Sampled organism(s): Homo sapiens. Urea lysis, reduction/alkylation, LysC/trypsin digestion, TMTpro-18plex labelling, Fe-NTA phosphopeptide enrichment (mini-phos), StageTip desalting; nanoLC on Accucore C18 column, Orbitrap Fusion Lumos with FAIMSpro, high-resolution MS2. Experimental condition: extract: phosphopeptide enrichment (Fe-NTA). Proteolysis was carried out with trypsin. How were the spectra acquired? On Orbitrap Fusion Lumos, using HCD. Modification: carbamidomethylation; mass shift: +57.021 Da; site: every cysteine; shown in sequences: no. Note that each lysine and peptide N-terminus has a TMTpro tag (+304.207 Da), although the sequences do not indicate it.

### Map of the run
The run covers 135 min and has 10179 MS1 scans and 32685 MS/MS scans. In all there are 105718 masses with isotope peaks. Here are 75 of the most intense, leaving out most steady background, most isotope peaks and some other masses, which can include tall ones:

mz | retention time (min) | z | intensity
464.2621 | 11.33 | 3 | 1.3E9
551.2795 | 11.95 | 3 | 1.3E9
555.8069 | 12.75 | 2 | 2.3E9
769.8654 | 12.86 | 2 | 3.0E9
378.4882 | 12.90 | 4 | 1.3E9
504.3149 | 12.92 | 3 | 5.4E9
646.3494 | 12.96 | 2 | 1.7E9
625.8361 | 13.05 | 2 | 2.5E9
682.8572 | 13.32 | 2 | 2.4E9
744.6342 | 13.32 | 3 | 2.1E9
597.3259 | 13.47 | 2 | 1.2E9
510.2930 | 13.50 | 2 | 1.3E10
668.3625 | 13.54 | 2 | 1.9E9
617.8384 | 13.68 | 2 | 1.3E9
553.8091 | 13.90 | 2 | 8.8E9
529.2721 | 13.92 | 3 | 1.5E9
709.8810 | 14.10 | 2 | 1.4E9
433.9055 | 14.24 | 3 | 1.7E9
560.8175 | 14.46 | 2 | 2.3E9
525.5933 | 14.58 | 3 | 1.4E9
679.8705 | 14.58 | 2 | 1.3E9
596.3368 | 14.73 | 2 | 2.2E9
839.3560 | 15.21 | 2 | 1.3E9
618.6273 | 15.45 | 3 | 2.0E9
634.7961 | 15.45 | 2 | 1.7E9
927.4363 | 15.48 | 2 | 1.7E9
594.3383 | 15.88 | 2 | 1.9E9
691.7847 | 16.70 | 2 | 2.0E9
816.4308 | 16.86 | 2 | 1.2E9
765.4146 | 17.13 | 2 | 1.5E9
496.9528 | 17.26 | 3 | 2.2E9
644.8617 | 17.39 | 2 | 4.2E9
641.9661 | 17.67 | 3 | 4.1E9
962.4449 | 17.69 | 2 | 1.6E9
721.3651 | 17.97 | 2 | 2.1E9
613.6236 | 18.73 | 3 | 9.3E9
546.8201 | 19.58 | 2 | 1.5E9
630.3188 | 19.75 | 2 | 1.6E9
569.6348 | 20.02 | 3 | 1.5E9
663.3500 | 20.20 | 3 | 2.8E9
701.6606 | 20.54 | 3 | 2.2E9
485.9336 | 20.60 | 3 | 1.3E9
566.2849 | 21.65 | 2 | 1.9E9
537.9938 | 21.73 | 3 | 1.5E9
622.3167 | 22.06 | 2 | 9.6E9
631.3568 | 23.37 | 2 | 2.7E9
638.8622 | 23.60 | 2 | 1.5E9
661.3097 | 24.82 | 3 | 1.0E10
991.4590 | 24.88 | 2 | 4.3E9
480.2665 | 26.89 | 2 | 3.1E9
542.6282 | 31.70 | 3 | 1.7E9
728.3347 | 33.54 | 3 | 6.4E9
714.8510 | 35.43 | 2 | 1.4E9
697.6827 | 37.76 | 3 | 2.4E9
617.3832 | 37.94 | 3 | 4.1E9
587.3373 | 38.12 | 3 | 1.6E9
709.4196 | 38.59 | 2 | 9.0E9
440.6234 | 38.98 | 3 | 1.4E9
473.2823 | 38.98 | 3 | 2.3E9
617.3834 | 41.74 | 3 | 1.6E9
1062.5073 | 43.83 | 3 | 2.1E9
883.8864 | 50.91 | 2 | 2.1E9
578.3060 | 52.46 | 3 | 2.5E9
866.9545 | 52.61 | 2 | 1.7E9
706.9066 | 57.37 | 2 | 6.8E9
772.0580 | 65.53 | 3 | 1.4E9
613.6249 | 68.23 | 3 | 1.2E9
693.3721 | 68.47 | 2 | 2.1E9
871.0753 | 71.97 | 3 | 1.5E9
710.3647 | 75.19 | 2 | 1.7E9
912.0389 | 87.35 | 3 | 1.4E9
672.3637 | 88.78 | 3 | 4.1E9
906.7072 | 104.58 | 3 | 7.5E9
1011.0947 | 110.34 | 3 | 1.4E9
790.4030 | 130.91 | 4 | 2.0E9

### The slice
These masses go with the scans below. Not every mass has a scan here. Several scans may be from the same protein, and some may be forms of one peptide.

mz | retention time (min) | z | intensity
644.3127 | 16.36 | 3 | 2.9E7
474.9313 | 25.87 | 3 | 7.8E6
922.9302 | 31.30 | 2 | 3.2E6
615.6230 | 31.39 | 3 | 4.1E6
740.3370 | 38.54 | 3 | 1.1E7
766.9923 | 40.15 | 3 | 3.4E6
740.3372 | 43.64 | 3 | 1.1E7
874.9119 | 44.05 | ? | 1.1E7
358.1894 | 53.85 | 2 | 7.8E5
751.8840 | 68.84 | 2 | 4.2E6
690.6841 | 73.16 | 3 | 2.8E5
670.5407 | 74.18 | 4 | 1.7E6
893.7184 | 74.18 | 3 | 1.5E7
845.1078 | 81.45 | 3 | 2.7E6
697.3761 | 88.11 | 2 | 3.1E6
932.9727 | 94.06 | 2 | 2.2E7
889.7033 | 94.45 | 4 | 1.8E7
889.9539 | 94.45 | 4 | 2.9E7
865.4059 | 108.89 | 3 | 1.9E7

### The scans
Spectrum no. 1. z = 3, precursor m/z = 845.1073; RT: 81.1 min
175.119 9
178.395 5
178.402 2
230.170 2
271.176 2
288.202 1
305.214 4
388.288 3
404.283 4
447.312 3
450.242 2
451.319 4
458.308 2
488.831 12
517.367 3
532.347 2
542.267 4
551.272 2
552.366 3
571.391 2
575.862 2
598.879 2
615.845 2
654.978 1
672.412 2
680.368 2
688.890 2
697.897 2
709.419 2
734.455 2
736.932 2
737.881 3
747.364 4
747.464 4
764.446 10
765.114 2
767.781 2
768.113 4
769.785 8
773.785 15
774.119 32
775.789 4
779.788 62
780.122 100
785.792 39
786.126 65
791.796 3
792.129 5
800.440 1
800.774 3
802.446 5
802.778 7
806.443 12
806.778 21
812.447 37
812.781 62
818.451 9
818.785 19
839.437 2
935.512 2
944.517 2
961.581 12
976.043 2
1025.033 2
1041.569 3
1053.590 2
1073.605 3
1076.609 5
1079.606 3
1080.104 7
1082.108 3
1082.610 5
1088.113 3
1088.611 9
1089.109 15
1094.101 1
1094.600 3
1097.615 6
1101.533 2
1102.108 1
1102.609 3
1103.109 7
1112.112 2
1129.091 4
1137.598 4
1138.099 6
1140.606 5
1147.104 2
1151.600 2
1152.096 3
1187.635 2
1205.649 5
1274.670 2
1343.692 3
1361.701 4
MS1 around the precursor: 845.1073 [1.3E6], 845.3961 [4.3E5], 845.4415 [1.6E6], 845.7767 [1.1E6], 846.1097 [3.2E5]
Matched peaks: 175.12: y1 +R; 288.20: y2 +L; 458.31: y4 +AV; 571.39: y5 +L; 734.46: y6 +Y; 961.58: y8 +NL; 1076.61: y9 +D; 1205.65: y10 +E; 447.31: b2++ +KR; 271.18: y2-NH3; 1187.64: y10-H2O; 1274.67: y11-H3PO4; 1361.70: y12-H3PO4; 488.83: b3-H3PO4++; 532.35: b4-H3PO4++; 615.85: b5-H3PO4++; 680.37: b6-H3PO4++; 737.88: b7-H3PO4++; 1025.03: b12-H3PO4++; 812.45: parent-H3PO4+++; 839.44: parent-NH3+++; 305.21: whole tag; 812.78: parent-H3PO4+++ iso1
Possible sequences:
  KRT[Phospho]SS[Phospho]EDNLYLAVLR (fairly high)
Protein: Isoform 4 of Plectin (PLEC, Q15149-4)

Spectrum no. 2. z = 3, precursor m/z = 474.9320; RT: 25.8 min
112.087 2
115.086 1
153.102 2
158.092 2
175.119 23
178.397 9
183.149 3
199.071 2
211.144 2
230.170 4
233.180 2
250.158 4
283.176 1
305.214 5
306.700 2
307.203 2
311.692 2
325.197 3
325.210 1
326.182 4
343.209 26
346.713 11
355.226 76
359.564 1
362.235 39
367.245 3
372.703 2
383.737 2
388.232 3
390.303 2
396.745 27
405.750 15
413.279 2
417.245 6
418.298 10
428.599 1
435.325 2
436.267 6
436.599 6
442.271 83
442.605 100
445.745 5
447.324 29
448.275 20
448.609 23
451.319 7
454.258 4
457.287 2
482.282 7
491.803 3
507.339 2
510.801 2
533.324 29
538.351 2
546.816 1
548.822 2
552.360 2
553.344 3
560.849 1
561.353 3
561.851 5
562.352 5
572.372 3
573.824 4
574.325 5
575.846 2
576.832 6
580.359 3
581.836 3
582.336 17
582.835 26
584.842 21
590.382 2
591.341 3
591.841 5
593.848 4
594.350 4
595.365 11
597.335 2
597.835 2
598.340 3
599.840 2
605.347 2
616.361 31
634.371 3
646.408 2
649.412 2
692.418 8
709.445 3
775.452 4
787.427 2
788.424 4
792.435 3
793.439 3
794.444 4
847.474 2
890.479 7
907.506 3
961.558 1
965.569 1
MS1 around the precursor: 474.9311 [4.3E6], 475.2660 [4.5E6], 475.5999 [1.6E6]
Matched peaks: 175.12: y1 +R; 343.21: y3 +PA; 250.16: y4++ +R; 306.70: y5++ +L; 709.45: y6 +P; 355.23: y6++; 418.30: b1 +L; 533.32: b2 +D; 158.09: y1-NH3; 325.20: y3-H2O; 326.18: y3-NH3; 482.28: y4-NH3; 595.37: y5-NH3; 692.42: y6-NH3; 346.71: y6-NH3++; 396.75: y7-H3PO4++; 907.51: y8-H3PO4; 454.26: y8-H3PO4++; 616.36: b3-H3PO4; 491.80: b6-H3PO4++; 575.85: b8-H3PO4++; 390.30: a1; 442.27: parent-H3PO4+++; 183.15: internal-PL-CO; 211.14: internal-PL; 367.25: internal-PLR; 112.09: imm. R-NH3; 305.21: whole tag; 442.61: parent-H3PO4+++ iso1
Possible sequences:
  LDT[Phospho]PLRPAR (high)
Protein: T-lymphocyte surface antigen Ly-9 (LY9, Q9HBG7)

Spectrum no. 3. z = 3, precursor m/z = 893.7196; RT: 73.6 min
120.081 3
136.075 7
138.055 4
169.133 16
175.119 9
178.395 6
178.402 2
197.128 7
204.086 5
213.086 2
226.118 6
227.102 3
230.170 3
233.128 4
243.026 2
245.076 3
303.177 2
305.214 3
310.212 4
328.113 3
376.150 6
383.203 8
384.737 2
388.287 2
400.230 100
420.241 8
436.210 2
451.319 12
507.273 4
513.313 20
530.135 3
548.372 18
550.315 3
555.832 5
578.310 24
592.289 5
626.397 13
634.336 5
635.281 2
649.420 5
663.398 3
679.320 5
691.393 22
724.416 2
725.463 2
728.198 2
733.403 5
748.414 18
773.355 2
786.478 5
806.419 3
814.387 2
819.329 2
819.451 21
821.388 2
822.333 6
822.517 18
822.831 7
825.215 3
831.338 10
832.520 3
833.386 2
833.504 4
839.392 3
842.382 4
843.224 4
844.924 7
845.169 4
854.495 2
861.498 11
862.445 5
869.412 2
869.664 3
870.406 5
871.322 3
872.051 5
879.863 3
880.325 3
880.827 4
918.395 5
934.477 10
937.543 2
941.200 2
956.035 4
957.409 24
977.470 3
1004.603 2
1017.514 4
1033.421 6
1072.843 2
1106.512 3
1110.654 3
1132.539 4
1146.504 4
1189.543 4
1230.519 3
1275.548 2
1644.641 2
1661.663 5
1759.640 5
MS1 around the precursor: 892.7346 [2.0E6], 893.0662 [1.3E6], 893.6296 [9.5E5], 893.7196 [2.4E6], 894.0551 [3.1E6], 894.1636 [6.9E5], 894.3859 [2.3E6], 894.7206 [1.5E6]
Matched peaks: 175.12: y1 +R; 303.18: y3 +GA; 400.23: y4 +P; 513.31: y5 +I; 626.40: y6 +L; 725.46: y7 +V; 822.52: y8 +P; 937.54: y9 +D; 420.24: b1 +D; 507.27: b2 +S; 578.31: b3 +A; 691.39: b4 +L; 819.45: b5 +Q; 934.48: b6 +D; 1230.52: b8 +T[Phospho]D; 383.20: y4-NH3; 1017.51: b7-H3PO4; 1132.54: b8-H3PO4; 1759.64: b13-H3PO4; 550.32: a3; 663.40: a4; 169.13: internal-PV-CO; 197.13: internal-PV; 213.09: internal-DP; 226.12: internal-PGA; 310.21: internal-PVL; 328.11: internal-DDP; 305.21: whole tag
Possible sequences:
  DSALQDT[Phospho]DDS[Phospho]DDDPVLIPGAR (high)
Protein: DDB1- and CUL4-associated factor 6 (DCAF6, Q58WW2)

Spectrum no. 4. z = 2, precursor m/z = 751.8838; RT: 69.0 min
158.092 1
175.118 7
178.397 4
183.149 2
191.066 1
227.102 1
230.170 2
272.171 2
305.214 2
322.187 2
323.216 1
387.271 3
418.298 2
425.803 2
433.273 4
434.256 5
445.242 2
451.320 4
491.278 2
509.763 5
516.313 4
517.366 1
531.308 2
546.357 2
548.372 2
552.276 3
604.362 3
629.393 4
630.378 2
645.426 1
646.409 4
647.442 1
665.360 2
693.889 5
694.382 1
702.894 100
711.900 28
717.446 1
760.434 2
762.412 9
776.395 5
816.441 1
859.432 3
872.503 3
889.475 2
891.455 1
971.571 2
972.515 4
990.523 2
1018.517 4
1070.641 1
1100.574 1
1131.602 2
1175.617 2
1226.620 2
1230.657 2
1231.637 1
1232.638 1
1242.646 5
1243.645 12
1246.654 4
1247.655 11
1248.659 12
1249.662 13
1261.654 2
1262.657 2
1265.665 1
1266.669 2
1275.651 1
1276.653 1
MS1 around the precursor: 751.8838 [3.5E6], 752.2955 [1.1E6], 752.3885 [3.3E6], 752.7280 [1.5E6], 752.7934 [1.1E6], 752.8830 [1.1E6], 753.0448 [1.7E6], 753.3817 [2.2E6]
Matched peaks: 175.12: y1 +R; 387.27: y3 +LV; 516.31: y4 +E; 776.40: y6 +ME; 433.27: b1 +Q; 546.36: b2 +I; 158.09: y1-NH3; 859.43: y7-H3PO4; 972.52: y8-H3PO4; 629.39: b3-H3PO4; 760.43: b4-H3PO4; 889.48: b5-H3PO4; 1018.52: b6-H3PO4; 1131.60: b7-H3PO4; 702.89: parent-H3PO4++; 305.21: whole tag
Possible sequences:
  QIT[Phospho]MEELVR (high)
Protein: Isoform 4 of Plectin (PLEC, Q15149-4) (or a close relative)

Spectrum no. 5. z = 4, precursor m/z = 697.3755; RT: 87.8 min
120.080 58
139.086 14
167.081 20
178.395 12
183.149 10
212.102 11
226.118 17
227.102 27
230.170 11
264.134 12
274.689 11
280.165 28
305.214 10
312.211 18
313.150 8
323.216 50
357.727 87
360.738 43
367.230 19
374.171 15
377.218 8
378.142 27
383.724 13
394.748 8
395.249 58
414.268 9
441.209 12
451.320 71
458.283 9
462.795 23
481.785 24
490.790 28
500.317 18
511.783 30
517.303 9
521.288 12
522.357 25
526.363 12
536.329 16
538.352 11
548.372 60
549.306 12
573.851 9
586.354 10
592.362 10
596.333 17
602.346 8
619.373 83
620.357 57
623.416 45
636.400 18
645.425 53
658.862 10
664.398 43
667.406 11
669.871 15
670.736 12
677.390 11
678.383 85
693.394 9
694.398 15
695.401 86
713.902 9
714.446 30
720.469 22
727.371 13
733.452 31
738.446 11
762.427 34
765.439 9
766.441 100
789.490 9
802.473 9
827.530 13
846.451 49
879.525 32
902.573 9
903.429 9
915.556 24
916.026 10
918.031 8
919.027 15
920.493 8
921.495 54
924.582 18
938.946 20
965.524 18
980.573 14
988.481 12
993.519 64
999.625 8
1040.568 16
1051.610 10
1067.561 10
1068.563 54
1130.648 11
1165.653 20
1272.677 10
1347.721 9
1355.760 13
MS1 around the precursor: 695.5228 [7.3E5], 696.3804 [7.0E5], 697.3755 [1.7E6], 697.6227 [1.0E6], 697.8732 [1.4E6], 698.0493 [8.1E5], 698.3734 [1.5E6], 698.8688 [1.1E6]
Matched peaks: 451.32: y1 +K; 522.36: y2 +A; 636.40: y3 +N; 733.45: y4 +P; 367.23: y4++; 727.37: y10++; 619.37: b3 +SLN; 766.44: b4 +F; 879.53: b5 +I; 980.57: b6 +T; 1051.61: b7 +A; 1165.65: b8 +N; 802.47: y5-H3PO4; 915.56: y6-H3PO4; 458.28: y6-H3PO4++; 1130.65: y8-H3PO4; 1355.76: y10-H3PO4; 678.38: y10-H3PO4++; 713.90: y11-H3PO4++; 762.43: y12-H3PO4++; 602.35: b3-NH3; 738.45: a4; 313.15: internal-PQS; 378.14: internal-LS[Phospho]P; 441.21: internal-PQSQ; 120.08: imm. F; 305.21: whole tag
Possible sequences:
  SLNFITANPAPQSQLS[Phospho]PNAK (high)
Protein: Protein Tob2 (TOB2, Q14106)

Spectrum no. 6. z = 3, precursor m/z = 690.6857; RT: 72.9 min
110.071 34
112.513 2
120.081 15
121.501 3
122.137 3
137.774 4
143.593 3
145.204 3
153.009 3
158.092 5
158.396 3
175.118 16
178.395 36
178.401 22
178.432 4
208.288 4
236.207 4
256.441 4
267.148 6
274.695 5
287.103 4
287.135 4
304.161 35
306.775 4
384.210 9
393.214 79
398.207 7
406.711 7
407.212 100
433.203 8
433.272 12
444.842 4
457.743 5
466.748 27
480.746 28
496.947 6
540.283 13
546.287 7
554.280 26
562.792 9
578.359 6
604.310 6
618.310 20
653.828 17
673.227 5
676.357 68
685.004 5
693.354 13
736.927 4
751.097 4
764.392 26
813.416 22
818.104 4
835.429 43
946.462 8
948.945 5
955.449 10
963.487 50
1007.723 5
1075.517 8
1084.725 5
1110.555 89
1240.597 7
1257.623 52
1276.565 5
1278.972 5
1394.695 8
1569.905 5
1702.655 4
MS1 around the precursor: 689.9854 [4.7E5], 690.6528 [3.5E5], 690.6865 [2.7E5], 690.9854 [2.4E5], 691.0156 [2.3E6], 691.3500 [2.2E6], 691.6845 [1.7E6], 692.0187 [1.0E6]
Matched peaks: 175.12: y1 +R; 304.16: y2 +E; 433.20: y3 +E; 546.29: y4 +L; 693.35: y5 +F; 764.39: y6 +A; 835.43: y7 +A; 963.49: y8 +Q; 1110.56: y9 +F; 1257.62: y10 +F; 433.27: b1 +Q; 676.36: b3 +QD; 813.42: b4 +H; 407.21: b4++; 480.75: b5++ +F; 554.28: b6++ +F; 618.31: b7++ +Q; 653.83: b8++ +A; 158.09: y1-NH3; 287.14: y2-NH3; 946.46: y8-NH3; 1240.60: y10-NH3; 398.21: b4-H2O++; 685.00: parent-NH3+++; 110.07: imm. H; 120.08: imm. F
Possible sequences:
  QQDHFFQAAFLEER (high)
Protein: Pleckstrin (PLEK, P08567)

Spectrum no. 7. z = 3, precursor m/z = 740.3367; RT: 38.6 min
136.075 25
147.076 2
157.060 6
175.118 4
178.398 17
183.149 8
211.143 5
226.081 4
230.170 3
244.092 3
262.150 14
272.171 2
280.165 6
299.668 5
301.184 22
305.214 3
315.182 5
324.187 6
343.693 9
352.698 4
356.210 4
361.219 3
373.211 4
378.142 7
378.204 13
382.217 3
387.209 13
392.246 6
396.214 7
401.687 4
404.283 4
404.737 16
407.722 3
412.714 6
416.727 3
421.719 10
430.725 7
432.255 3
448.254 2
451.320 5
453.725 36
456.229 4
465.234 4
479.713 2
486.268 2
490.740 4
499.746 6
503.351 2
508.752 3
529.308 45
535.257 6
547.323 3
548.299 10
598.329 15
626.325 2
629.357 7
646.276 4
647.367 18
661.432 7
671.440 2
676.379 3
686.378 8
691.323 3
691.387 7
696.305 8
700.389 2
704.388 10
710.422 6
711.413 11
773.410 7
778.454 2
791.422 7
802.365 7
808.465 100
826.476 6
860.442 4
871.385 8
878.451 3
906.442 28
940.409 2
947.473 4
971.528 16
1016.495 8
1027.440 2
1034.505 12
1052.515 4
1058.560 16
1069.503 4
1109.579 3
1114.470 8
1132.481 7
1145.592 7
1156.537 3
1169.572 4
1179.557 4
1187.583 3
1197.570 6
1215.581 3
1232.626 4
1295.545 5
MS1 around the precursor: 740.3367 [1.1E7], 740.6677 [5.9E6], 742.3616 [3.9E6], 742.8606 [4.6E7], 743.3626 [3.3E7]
Matched peaks: 175.12: y1 +R; 262.15: y2 +S; 361.22: y3 +V; 432.26: y4 +A; 529.31: y5 +P; 696.31: y6 +S[Phospho]; 906.44: y8 +PI; 453.73: y8++; 1069.50: y9 +Y; 535.26: y9++; 1156.54: y10 +S; 392.25: b1 +S; 646.28: b3 +S[Phospho]S; 802.37: b5 +VG; 598.33: y6-H3PO4; 299.67: y6-H3PO4++; 711.41: y7-H3PO4; 356.21: y7-H3PO4++; 808.47: y8-H3PO4; 404.74: y8-H3PO4++; 971.53: y9-H3PO4; 486.27: y9-H3PO4++; 1058.56: y10-H3PO4; 1145.59: y11-H3PO4; 1232.63: y12-H3PO4; 548.30: b3-H3PO4; 647.37: b4-H3PO4; 704.39: b5-H3PO4; 791.42: b6-H3PO4; 871.39: b6-H2O; 878.45: b7-H3PO4; 1052.52: b9-H3PO4; 1132.48: b9-H2O; 1215.58: b10-H3PO4; 1295.55: b10-H2O; 183.15: internal-PI-CO; 211.14: internal-PI; 378.14: internal-PIS[Phospho]; 136.08: imm. Y; 305.21: whole tag
Possible sequences:
  SS[Phospho]SVGSSSSYPIS[Phospho]PAVSR (low)
  SSS[Phospho]VGSSSSYPIS[Phospho]PAVSR (low)
Protein: Isoform 4 of Plectin (PLEC, Q15149-4) (or a close relative)

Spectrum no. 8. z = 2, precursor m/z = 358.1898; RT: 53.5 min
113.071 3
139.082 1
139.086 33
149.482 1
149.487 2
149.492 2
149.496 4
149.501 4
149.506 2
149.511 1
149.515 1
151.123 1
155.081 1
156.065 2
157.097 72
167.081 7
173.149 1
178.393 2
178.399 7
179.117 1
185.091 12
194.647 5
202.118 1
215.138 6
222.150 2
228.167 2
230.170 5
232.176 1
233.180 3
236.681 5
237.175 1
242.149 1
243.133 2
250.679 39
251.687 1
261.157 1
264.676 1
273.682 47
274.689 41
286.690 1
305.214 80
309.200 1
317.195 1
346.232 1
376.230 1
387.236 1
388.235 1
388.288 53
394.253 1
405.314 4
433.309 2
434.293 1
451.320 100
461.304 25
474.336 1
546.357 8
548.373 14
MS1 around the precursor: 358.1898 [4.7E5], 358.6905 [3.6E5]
Matched peaks: none made
Possible sequences: unassigned

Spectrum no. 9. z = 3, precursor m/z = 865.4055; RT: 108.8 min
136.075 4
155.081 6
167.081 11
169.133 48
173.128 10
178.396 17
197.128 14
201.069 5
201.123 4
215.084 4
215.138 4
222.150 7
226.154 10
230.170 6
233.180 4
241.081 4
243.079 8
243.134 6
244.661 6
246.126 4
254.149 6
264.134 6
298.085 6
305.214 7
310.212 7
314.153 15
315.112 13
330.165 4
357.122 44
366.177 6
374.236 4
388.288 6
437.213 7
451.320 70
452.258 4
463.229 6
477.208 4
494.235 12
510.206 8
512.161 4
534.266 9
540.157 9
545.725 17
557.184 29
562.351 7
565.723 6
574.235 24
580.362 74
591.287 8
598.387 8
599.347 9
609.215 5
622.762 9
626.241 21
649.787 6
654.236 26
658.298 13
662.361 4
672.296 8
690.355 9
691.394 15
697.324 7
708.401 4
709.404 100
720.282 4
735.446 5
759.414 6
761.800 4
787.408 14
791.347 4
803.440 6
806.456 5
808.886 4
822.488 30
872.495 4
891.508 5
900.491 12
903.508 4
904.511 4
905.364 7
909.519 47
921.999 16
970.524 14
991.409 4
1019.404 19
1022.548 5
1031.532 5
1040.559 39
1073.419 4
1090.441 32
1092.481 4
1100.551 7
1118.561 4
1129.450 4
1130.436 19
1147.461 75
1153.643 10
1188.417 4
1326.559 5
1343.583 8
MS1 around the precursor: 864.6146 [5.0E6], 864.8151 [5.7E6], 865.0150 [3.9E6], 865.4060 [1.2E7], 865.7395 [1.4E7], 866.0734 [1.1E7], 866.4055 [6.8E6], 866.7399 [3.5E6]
Matched peaks: none made
Possible sequences: no confident match

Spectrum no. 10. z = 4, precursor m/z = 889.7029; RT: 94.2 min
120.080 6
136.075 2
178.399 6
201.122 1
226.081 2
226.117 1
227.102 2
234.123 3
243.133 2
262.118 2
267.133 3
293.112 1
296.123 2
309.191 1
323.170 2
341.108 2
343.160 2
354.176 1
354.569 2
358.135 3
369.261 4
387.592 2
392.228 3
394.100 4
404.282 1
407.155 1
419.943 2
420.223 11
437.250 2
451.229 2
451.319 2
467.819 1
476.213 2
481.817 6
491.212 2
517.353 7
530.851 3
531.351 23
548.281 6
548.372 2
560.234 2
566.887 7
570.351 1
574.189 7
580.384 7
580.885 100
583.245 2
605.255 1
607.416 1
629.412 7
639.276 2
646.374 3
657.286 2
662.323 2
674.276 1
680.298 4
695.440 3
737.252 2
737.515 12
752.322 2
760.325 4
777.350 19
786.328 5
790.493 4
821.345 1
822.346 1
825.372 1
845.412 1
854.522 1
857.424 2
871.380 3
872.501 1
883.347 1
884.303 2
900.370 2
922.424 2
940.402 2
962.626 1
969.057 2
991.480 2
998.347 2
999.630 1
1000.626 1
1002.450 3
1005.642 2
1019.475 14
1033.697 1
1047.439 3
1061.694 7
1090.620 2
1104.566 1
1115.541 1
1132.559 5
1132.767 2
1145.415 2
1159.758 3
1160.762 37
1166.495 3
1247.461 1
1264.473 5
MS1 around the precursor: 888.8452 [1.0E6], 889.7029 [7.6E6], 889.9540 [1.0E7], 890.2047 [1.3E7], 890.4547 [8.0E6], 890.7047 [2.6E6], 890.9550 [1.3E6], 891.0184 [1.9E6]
Matched peaks: 267.13: y2 +FT; 871.38: y7; 1264.47: y10 +PES[Phospho]; 737.52: b1 +K; 369.26: b1++; 962.63: b3 +PQ; 481.82: b3++; 1061.69: b4 +V; 531.35: b4++; 1160.76: b5 +V; 580.89: b5++; 629.41: b6++ +P; 790.49: b9++ +PPQ; 854.52: b10++ +Q; 969.06: b12++ +ND; 940.40: y8-H3PO4; 1166.50: y10-H3PO4; 1033.70: a4; 1132.77: a5; 226.12: internal-PQ; 227.10: internal-PE; 234.12: internal-NF-CO; 243.13: internal-LE; 262.12: internal-NF; 293.11: internal-YE; 323.17: internal-PPQ; 343.16: internal-NDL; 354.18: internal-PQQ; 358.14: internal-QND; 394.10: internal-PES[Phospho]; 407.16: internal-YEN; 420.22: internal-PPPQ; 451.23: internal-PPQQ; 491.21: internal-PTYE; 548.28: internal-PPPQQ; 583.25: internal-PQQND; 605.26: internal-PTYEN; 662.32: internal-PPPQQN; 680.30: internal-PPQQND; 752.32: internal-PTYENF; 120.08: imm. F; 136.08: imm. Y
Possible sequences:
  KPQVVPPPQQNDLEIPES[Phospho]PTYENFT (fairly high)
Protein: T-lymphocyte surface antigen Ly-9 (LY9, Q9HBG7)

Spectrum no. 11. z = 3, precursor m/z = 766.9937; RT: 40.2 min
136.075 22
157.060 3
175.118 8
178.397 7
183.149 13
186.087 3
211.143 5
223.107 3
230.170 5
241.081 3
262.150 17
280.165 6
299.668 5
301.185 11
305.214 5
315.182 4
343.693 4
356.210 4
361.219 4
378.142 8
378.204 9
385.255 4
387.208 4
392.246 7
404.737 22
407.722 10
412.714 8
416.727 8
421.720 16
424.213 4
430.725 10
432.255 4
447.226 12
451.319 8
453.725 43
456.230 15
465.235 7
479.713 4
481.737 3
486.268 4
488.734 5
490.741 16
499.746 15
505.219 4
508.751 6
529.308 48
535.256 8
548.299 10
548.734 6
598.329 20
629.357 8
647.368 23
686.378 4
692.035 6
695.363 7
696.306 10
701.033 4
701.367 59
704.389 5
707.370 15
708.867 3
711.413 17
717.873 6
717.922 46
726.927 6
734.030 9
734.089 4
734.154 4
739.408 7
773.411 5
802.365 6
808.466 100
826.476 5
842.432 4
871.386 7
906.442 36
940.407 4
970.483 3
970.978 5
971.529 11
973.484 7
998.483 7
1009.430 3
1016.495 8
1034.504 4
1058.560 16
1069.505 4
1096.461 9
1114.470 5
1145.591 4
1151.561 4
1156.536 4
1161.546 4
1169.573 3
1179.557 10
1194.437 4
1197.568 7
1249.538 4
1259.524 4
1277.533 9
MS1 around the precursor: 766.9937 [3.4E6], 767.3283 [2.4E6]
Matched peaks: 175.12: y1 +R; 262.15: y2 +S; 361.22: y3 +V; 432.26: y4 +A; 529.31: y5 +P; 696.31: y6 +S[Phospho]; 906.44: y8 +PI; 453.73: y8++; 1069.51: y9 +Y; 535.26: y9++; 1156.54: y10 +S; 392.25: b1 +S; 802.37: b5; 598.33: y6-H3PO4; 299.67: y6-H3PO4++; 711.41: y7-H3PO4; 356.21: y7-H3PO4++; 808.47: y8-H3PO4; 404.74: y8-H3PO4++; 971.53: y9-H3PO4; 486.27: y9-H3PO4++; 1058.56: y10-H3PO4; 1145.59: y11-H3PO4; 548.30: b3-H3PO4; 647.37: b4-H3PO4; 704.39: b5-H3PO4; 871.39: b6-H3PO4; 183.15: internal-PI-CO; 211.14: internal-PI; 378.14: internal-PIS[Phospho]; 136.08: imm. Y; 305.21: whole tag
Possible sequences:
  SSS[Phospho]VGS[Phospho]SSSYPIS[Phospho]PAVSR (low)
  SS[Phospho]SVGS[Phospho]SSSYPIS[Phospho]PAVSR (very low)
  SSS[Phospho]VGSS[Phospho]SSYPIS[Phospho]PAVSR (very low)
  SS[Phospho]SVGSS[Phospho]SSYPIS[Phospho]PAVSR (very low)
Protein: Isoform 4 of Plectin (PLEC, Q15149-4) (or a close relative)

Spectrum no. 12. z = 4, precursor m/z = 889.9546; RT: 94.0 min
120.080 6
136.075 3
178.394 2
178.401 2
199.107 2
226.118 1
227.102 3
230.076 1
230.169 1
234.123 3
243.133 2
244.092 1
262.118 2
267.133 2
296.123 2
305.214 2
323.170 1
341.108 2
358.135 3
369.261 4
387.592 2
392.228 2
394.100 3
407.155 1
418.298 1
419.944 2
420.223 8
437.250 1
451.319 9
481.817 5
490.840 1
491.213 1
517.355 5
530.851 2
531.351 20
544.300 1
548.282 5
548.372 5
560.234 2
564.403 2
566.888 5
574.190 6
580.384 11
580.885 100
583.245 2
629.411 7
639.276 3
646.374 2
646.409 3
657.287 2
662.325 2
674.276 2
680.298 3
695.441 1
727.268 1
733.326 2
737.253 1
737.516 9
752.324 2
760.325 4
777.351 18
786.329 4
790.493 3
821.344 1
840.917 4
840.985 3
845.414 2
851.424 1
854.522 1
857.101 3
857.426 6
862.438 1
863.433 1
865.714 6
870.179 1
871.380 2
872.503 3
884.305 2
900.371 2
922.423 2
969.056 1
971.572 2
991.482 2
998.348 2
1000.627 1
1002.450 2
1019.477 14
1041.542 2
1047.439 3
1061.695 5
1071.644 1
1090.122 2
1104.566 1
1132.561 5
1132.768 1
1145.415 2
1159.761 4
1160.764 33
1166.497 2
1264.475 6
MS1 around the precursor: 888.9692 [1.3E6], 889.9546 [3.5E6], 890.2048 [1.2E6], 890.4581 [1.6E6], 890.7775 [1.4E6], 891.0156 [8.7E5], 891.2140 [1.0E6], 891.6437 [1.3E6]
Matched peaks: 267.13: y2 +FT; 871.38: y7; 1264.48: y10 +PES[Phospho]; 737.52: b1 +K; 369.26: b1++; 481.82: b3++ +PQ; 1061.70: b4 +V; 531.35: b4++; 1160.76: b5 +V; 580.89: b5++; 629.41: b6++ +P; 790.49: b9++ +PPQ; 854.52: b10++ +Q; 969.06: b12++ +ND; 1090.12: b14++ +LE; 1166.50: y10-H3PO4; 1132.77: a5; 199.11: internal-PT; 226.12: internal-PQ; 227.10: internal-PE; 230.08: internal-ND; 234.12: internal-NF-CO; 243.13: internal-LE; 244.09: internal-EN; 262.12: internal-NF; 323.17: internal-PPQ; 358.14: internal-QND; 394.10: internal-PES[Phospho]; 407.16: internal-YEN; 420.22: internal-PPPQ; 491.21: internal-PTYE; 548.28: internal-PPPQQ; 583.25: internal-PQQND; 662.33: internal-PPPQQN; 680.30: internal-PPQQND; 752.32: internal-PTYENF; 120.08: imm. F; 136.08: imm. Y; 305.21: whole tag
Possible sequences:
  KPQVVPPPQQNDLEIPES[Phospho]PTYENFT as its M+1 isotope (fairly high)
Protein: T-lymphocyte surface antigen Ly-9 (LY9, Q9HBG7)

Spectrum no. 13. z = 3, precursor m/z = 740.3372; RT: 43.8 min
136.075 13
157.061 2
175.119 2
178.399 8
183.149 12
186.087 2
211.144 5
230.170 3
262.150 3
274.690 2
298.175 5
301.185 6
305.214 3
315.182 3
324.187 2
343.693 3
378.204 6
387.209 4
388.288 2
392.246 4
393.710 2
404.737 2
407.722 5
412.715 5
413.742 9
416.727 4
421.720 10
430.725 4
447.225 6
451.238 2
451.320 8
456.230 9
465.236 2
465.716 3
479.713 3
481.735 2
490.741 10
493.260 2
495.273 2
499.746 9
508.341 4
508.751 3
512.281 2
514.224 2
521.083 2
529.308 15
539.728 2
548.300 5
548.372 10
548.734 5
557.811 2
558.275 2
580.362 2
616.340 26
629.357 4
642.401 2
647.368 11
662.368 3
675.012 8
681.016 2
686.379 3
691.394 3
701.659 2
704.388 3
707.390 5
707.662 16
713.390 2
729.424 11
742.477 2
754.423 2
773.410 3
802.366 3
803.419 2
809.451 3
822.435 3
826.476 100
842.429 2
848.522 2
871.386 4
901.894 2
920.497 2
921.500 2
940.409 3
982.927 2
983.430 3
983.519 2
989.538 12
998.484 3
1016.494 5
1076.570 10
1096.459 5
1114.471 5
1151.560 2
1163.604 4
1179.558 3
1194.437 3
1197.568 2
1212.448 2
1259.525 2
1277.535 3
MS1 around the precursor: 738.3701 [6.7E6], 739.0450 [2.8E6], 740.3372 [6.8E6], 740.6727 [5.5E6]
Matched peaks: 175.12: y1 +R; 262.15: y2 +S; 529.31: y5 +PAV; 616.34: y6 +S; 729.42: y7 +I; 826.48: y8 +P; 413.74: y8++; 989.54: y9 +Y; 495.27: y9++; 1076.57: y10 +S; 1163.60: y11 +S; 392.25: b1 +S; 802.37: b5; 512.28: y5-NH3; 809.45: y8-NH3; 404.74: y8-H2O++; 548.30: b3-H3PO4; 647.37: b4-H3PO4; 704.39: b5-H3PO4; 871.39: b6-H3PO4; 1212.45: b9-H2O; 183.15: internal-PI-CO; 211.14: internal-PI; 298.18: internal-PIS; 136.08: imm. Y; 305.21: whole tag
Possible sequences:
  SSS[Phospho]VGS[Phospho]SSSYPISPAVSR (low)
  SS[Phospho]SVGS[Phospho]SSSYPISPAVSR (very low)
  SSS[Phospho]VGSS[Phospho]SSYPISPAVSR (very low)
  SS[Phospho]SVGSS[Phospho]SSYPISPAVSR (very low)
Protein: Isoform 4 of Plectin (PLEC, Q15149-4) (or a close relative)

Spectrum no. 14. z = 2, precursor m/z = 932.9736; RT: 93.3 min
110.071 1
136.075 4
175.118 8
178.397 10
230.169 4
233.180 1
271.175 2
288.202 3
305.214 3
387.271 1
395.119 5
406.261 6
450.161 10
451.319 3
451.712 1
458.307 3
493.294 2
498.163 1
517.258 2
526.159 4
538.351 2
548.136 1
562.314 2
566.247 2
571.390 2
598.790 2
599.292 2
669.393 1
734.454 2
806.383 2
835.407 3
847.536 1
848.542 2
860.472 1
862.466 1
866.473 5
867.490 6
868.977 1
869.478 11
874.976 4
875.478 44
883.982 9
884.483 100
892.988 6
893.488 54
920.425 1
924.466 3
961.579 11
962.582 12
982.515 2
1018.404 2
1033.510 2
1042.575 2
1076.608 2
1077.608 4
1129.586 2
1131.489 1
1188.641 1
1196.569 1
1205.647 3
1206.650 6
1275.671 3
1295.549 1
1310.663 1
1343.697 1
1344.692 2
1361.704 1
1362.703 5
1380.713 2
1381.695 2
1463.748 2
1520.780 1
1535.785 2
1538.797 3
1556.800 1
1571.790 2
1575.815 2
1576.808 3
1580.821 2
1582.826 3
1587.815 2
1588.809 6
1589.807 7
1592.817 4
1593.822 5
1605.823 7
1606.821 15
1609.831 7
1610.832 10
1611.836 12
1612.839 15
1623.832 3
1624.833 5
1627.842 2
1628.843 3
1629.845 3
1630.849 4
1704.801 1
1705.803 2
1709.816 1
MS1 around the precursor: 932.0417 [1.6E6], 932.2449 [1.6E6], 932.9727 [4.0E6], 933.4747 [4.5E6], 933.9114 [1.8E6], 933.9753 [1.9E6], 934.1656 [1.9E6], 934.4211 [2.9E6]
Compared with scan 1, the neutral mass is about 668.37 Da lighter. Shared peaks include that scan's y1, y2, y4, y5, y6, y8, y9 and y10.
Matched peaks: 175.12: y1 +R; 288.20: y2 +L; 387.27: y3 +V; 458.31: y4 +A; 571.39: y5 +L; 734.45: y6 +Y; 847.54: y7 +L; 961.58: y8 +N; 1076.61: y9 +D; 1205.65: y10 +E; 406.26: b1 +T; 493.29: b2 +S; 1018.40: b6; 1131.49: b7 +L; 271.18: y2-NH3; 1361.70: y12-H3PO4; 562.31: b3-H3PO4; 806.38: b5-H3PO4; 920.43: b6-H3PO4; 1033.51: b7-H3PO4; 1196.57: b8-H3PO4; 883.98: parent-H3PO4++; 136.08: imm. Y; 305.21: whole tag; 962.58: y8 iso1
Possible sequences:
  TSS[Phospho]EDNLYLAVLR (fairly high)
Protein: Isoform 4 of Plectin (PLEC, Q15149-4)

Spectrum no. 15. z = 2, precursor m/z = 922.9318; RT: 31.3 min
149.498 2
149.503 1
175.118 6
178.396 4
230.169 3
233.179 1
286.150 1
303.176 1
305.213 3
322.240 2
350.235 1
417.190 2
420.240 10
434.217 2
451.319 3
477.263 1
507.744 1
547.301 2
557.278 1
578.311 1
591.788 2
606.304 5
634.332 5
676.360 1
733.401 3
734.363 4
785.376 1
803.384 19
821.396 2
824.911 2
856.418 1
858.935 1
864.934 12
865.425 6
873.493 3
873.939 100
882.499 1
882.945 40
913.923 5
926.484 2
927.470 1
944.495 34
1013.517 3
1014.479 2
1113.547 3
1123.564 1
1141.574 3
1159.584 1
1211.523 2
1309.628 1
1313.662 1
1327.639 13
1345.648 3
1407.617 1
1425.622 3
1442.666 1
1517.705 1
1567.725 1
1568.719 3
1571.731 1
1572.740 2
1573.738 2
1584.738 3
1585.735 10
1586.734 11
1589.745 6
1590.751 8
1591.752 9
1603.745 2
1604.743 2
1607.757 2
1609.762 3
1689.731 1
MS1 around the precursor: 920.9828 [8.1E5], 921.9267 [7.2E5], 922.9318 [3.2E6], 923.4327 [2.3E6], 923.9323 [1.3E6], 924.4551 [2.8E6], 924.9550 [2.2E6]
Matched peaks: 175.12: y1 +R; 303.18: y2 +Q; 434.22: y3 +M; 547.30: y4 +L; 634.33: y5 +S; 733.40: y6 +V; 944.50: y8 +PN; 1425.62: y12; 420.24: b1 +D; 477.26: b2 +G; 606.30: b3 +E; 734.36: b4 +Q; 1211.52: b8; 286.15: y2-NH3; 417.19: y3-NH3; 926.48: y8-H2O; 927.47: y8-NH3; 1013.52: y9-H3PO4; 1141.57: y10-H3PO4; 1327.64: y12-H3PO4; 1407.62: y12-H2O; 803.38: b5-H3PO4; 1014.48: b7-H3PO4; 1113.55: b8-H3PO4; 1313.66: b10-H3PO4; 578.31: a3; 873.94: parent-H3PO4++; 913.92: parent-H2O++; 305.21: whole tag
Possible sequences:
  DGEQS[Phospho]PNVSLMQR (high)
Protein: DDB1- and CUL4-associated factor 6 (DCAF6, Q58WW2)

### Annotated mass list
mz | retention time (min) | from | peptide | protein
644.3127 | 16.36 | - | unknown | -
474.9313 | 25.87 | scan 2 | LDT[Phospho]PLRPAR | LY9
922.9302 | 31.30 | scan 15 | DGEQS[Phospho]PNVSLMQR | DCAF6
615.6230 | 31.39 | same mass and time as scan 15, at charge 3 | DGEQS[Phospho]PNVSLMQR | DCAF6
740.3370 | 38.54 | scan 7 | SS[Phospho]SVGSSSSYPIS[Phospho]PAVSR (site uncertain) | PLEC (or a close relative)
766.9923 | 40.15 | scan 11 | SSS[Phospho]VGS[Phospho]SSSYPIS[Phospho]PAVSR (site uncertain) | PLEC (or a close relative)
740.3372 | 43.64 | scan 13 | SSS[Phospho]VGS[Phospho]SSSYPISPAVSR (site uncertain) | PLEC (or a close relative)
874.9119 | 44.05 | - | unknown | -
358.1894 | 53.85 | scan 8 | unknown | -
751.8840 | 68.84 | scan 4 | QIT[Phospho]MEELVR | PLEC (or a close relative)
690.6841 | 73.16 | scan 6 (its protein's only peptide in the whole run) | QQDHFFQAAFLEER | PLEK (rests on one peptide)
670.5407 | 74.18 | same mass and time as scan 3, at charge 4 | DSALQDT[Phospho]DDS[Phospho]DDDPVLIPGAR | DCAF6
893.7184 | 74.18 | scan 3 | DSALQDT[Phospho]DDS[Phospho]DDDPVLIPGAR | DCAF6
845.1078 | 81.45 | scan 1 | KRT[Phospho]SS[Phospho]EDNLYLAVLR | PLEC
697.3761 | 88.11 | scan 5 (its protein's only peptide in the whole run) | SLNFITANPAPQSQLS[Phospho]PNAK | TOB2 (rests on one peptide)
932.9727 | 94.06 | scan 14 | TSS[Phospho]EDNLYLAVLR | PLEC
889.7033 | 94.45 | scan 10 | KPQVVPPPQQNDLEIPES[Phospho]PTYENFT | LY9
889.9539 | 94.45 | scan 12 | KPQVVPPPQQNDLEIPES[Phospho]PTYENFT as its M+1 isotope | LY9
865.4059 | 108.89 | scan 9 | unknown | -

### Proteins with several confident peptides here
- Scans 1, 4, 7, 11, 13 and 14: 4 peptides of Isoform 4 of Plectin (PLEC, Q15149-4). These scans cover residues 17-31, 3891-3899 and 4247-4264 of its 4547 residues. 2 of the peptides could also come from a close relative.
- Scans 2, 10 and 12: 2 peptides of T-lymphocyte surface antigen Ly-9 (LY9, Q9HBG7). These scans cover residues 518-526 and 631-655 of its 655 residues.
- Scans 3 and 15: 2 peptides of DDB1- and CUL4-associated factor 6 (DCAF6, Q58WW2). These scans cover residues 332-344 and 648-668 of its 860 residues.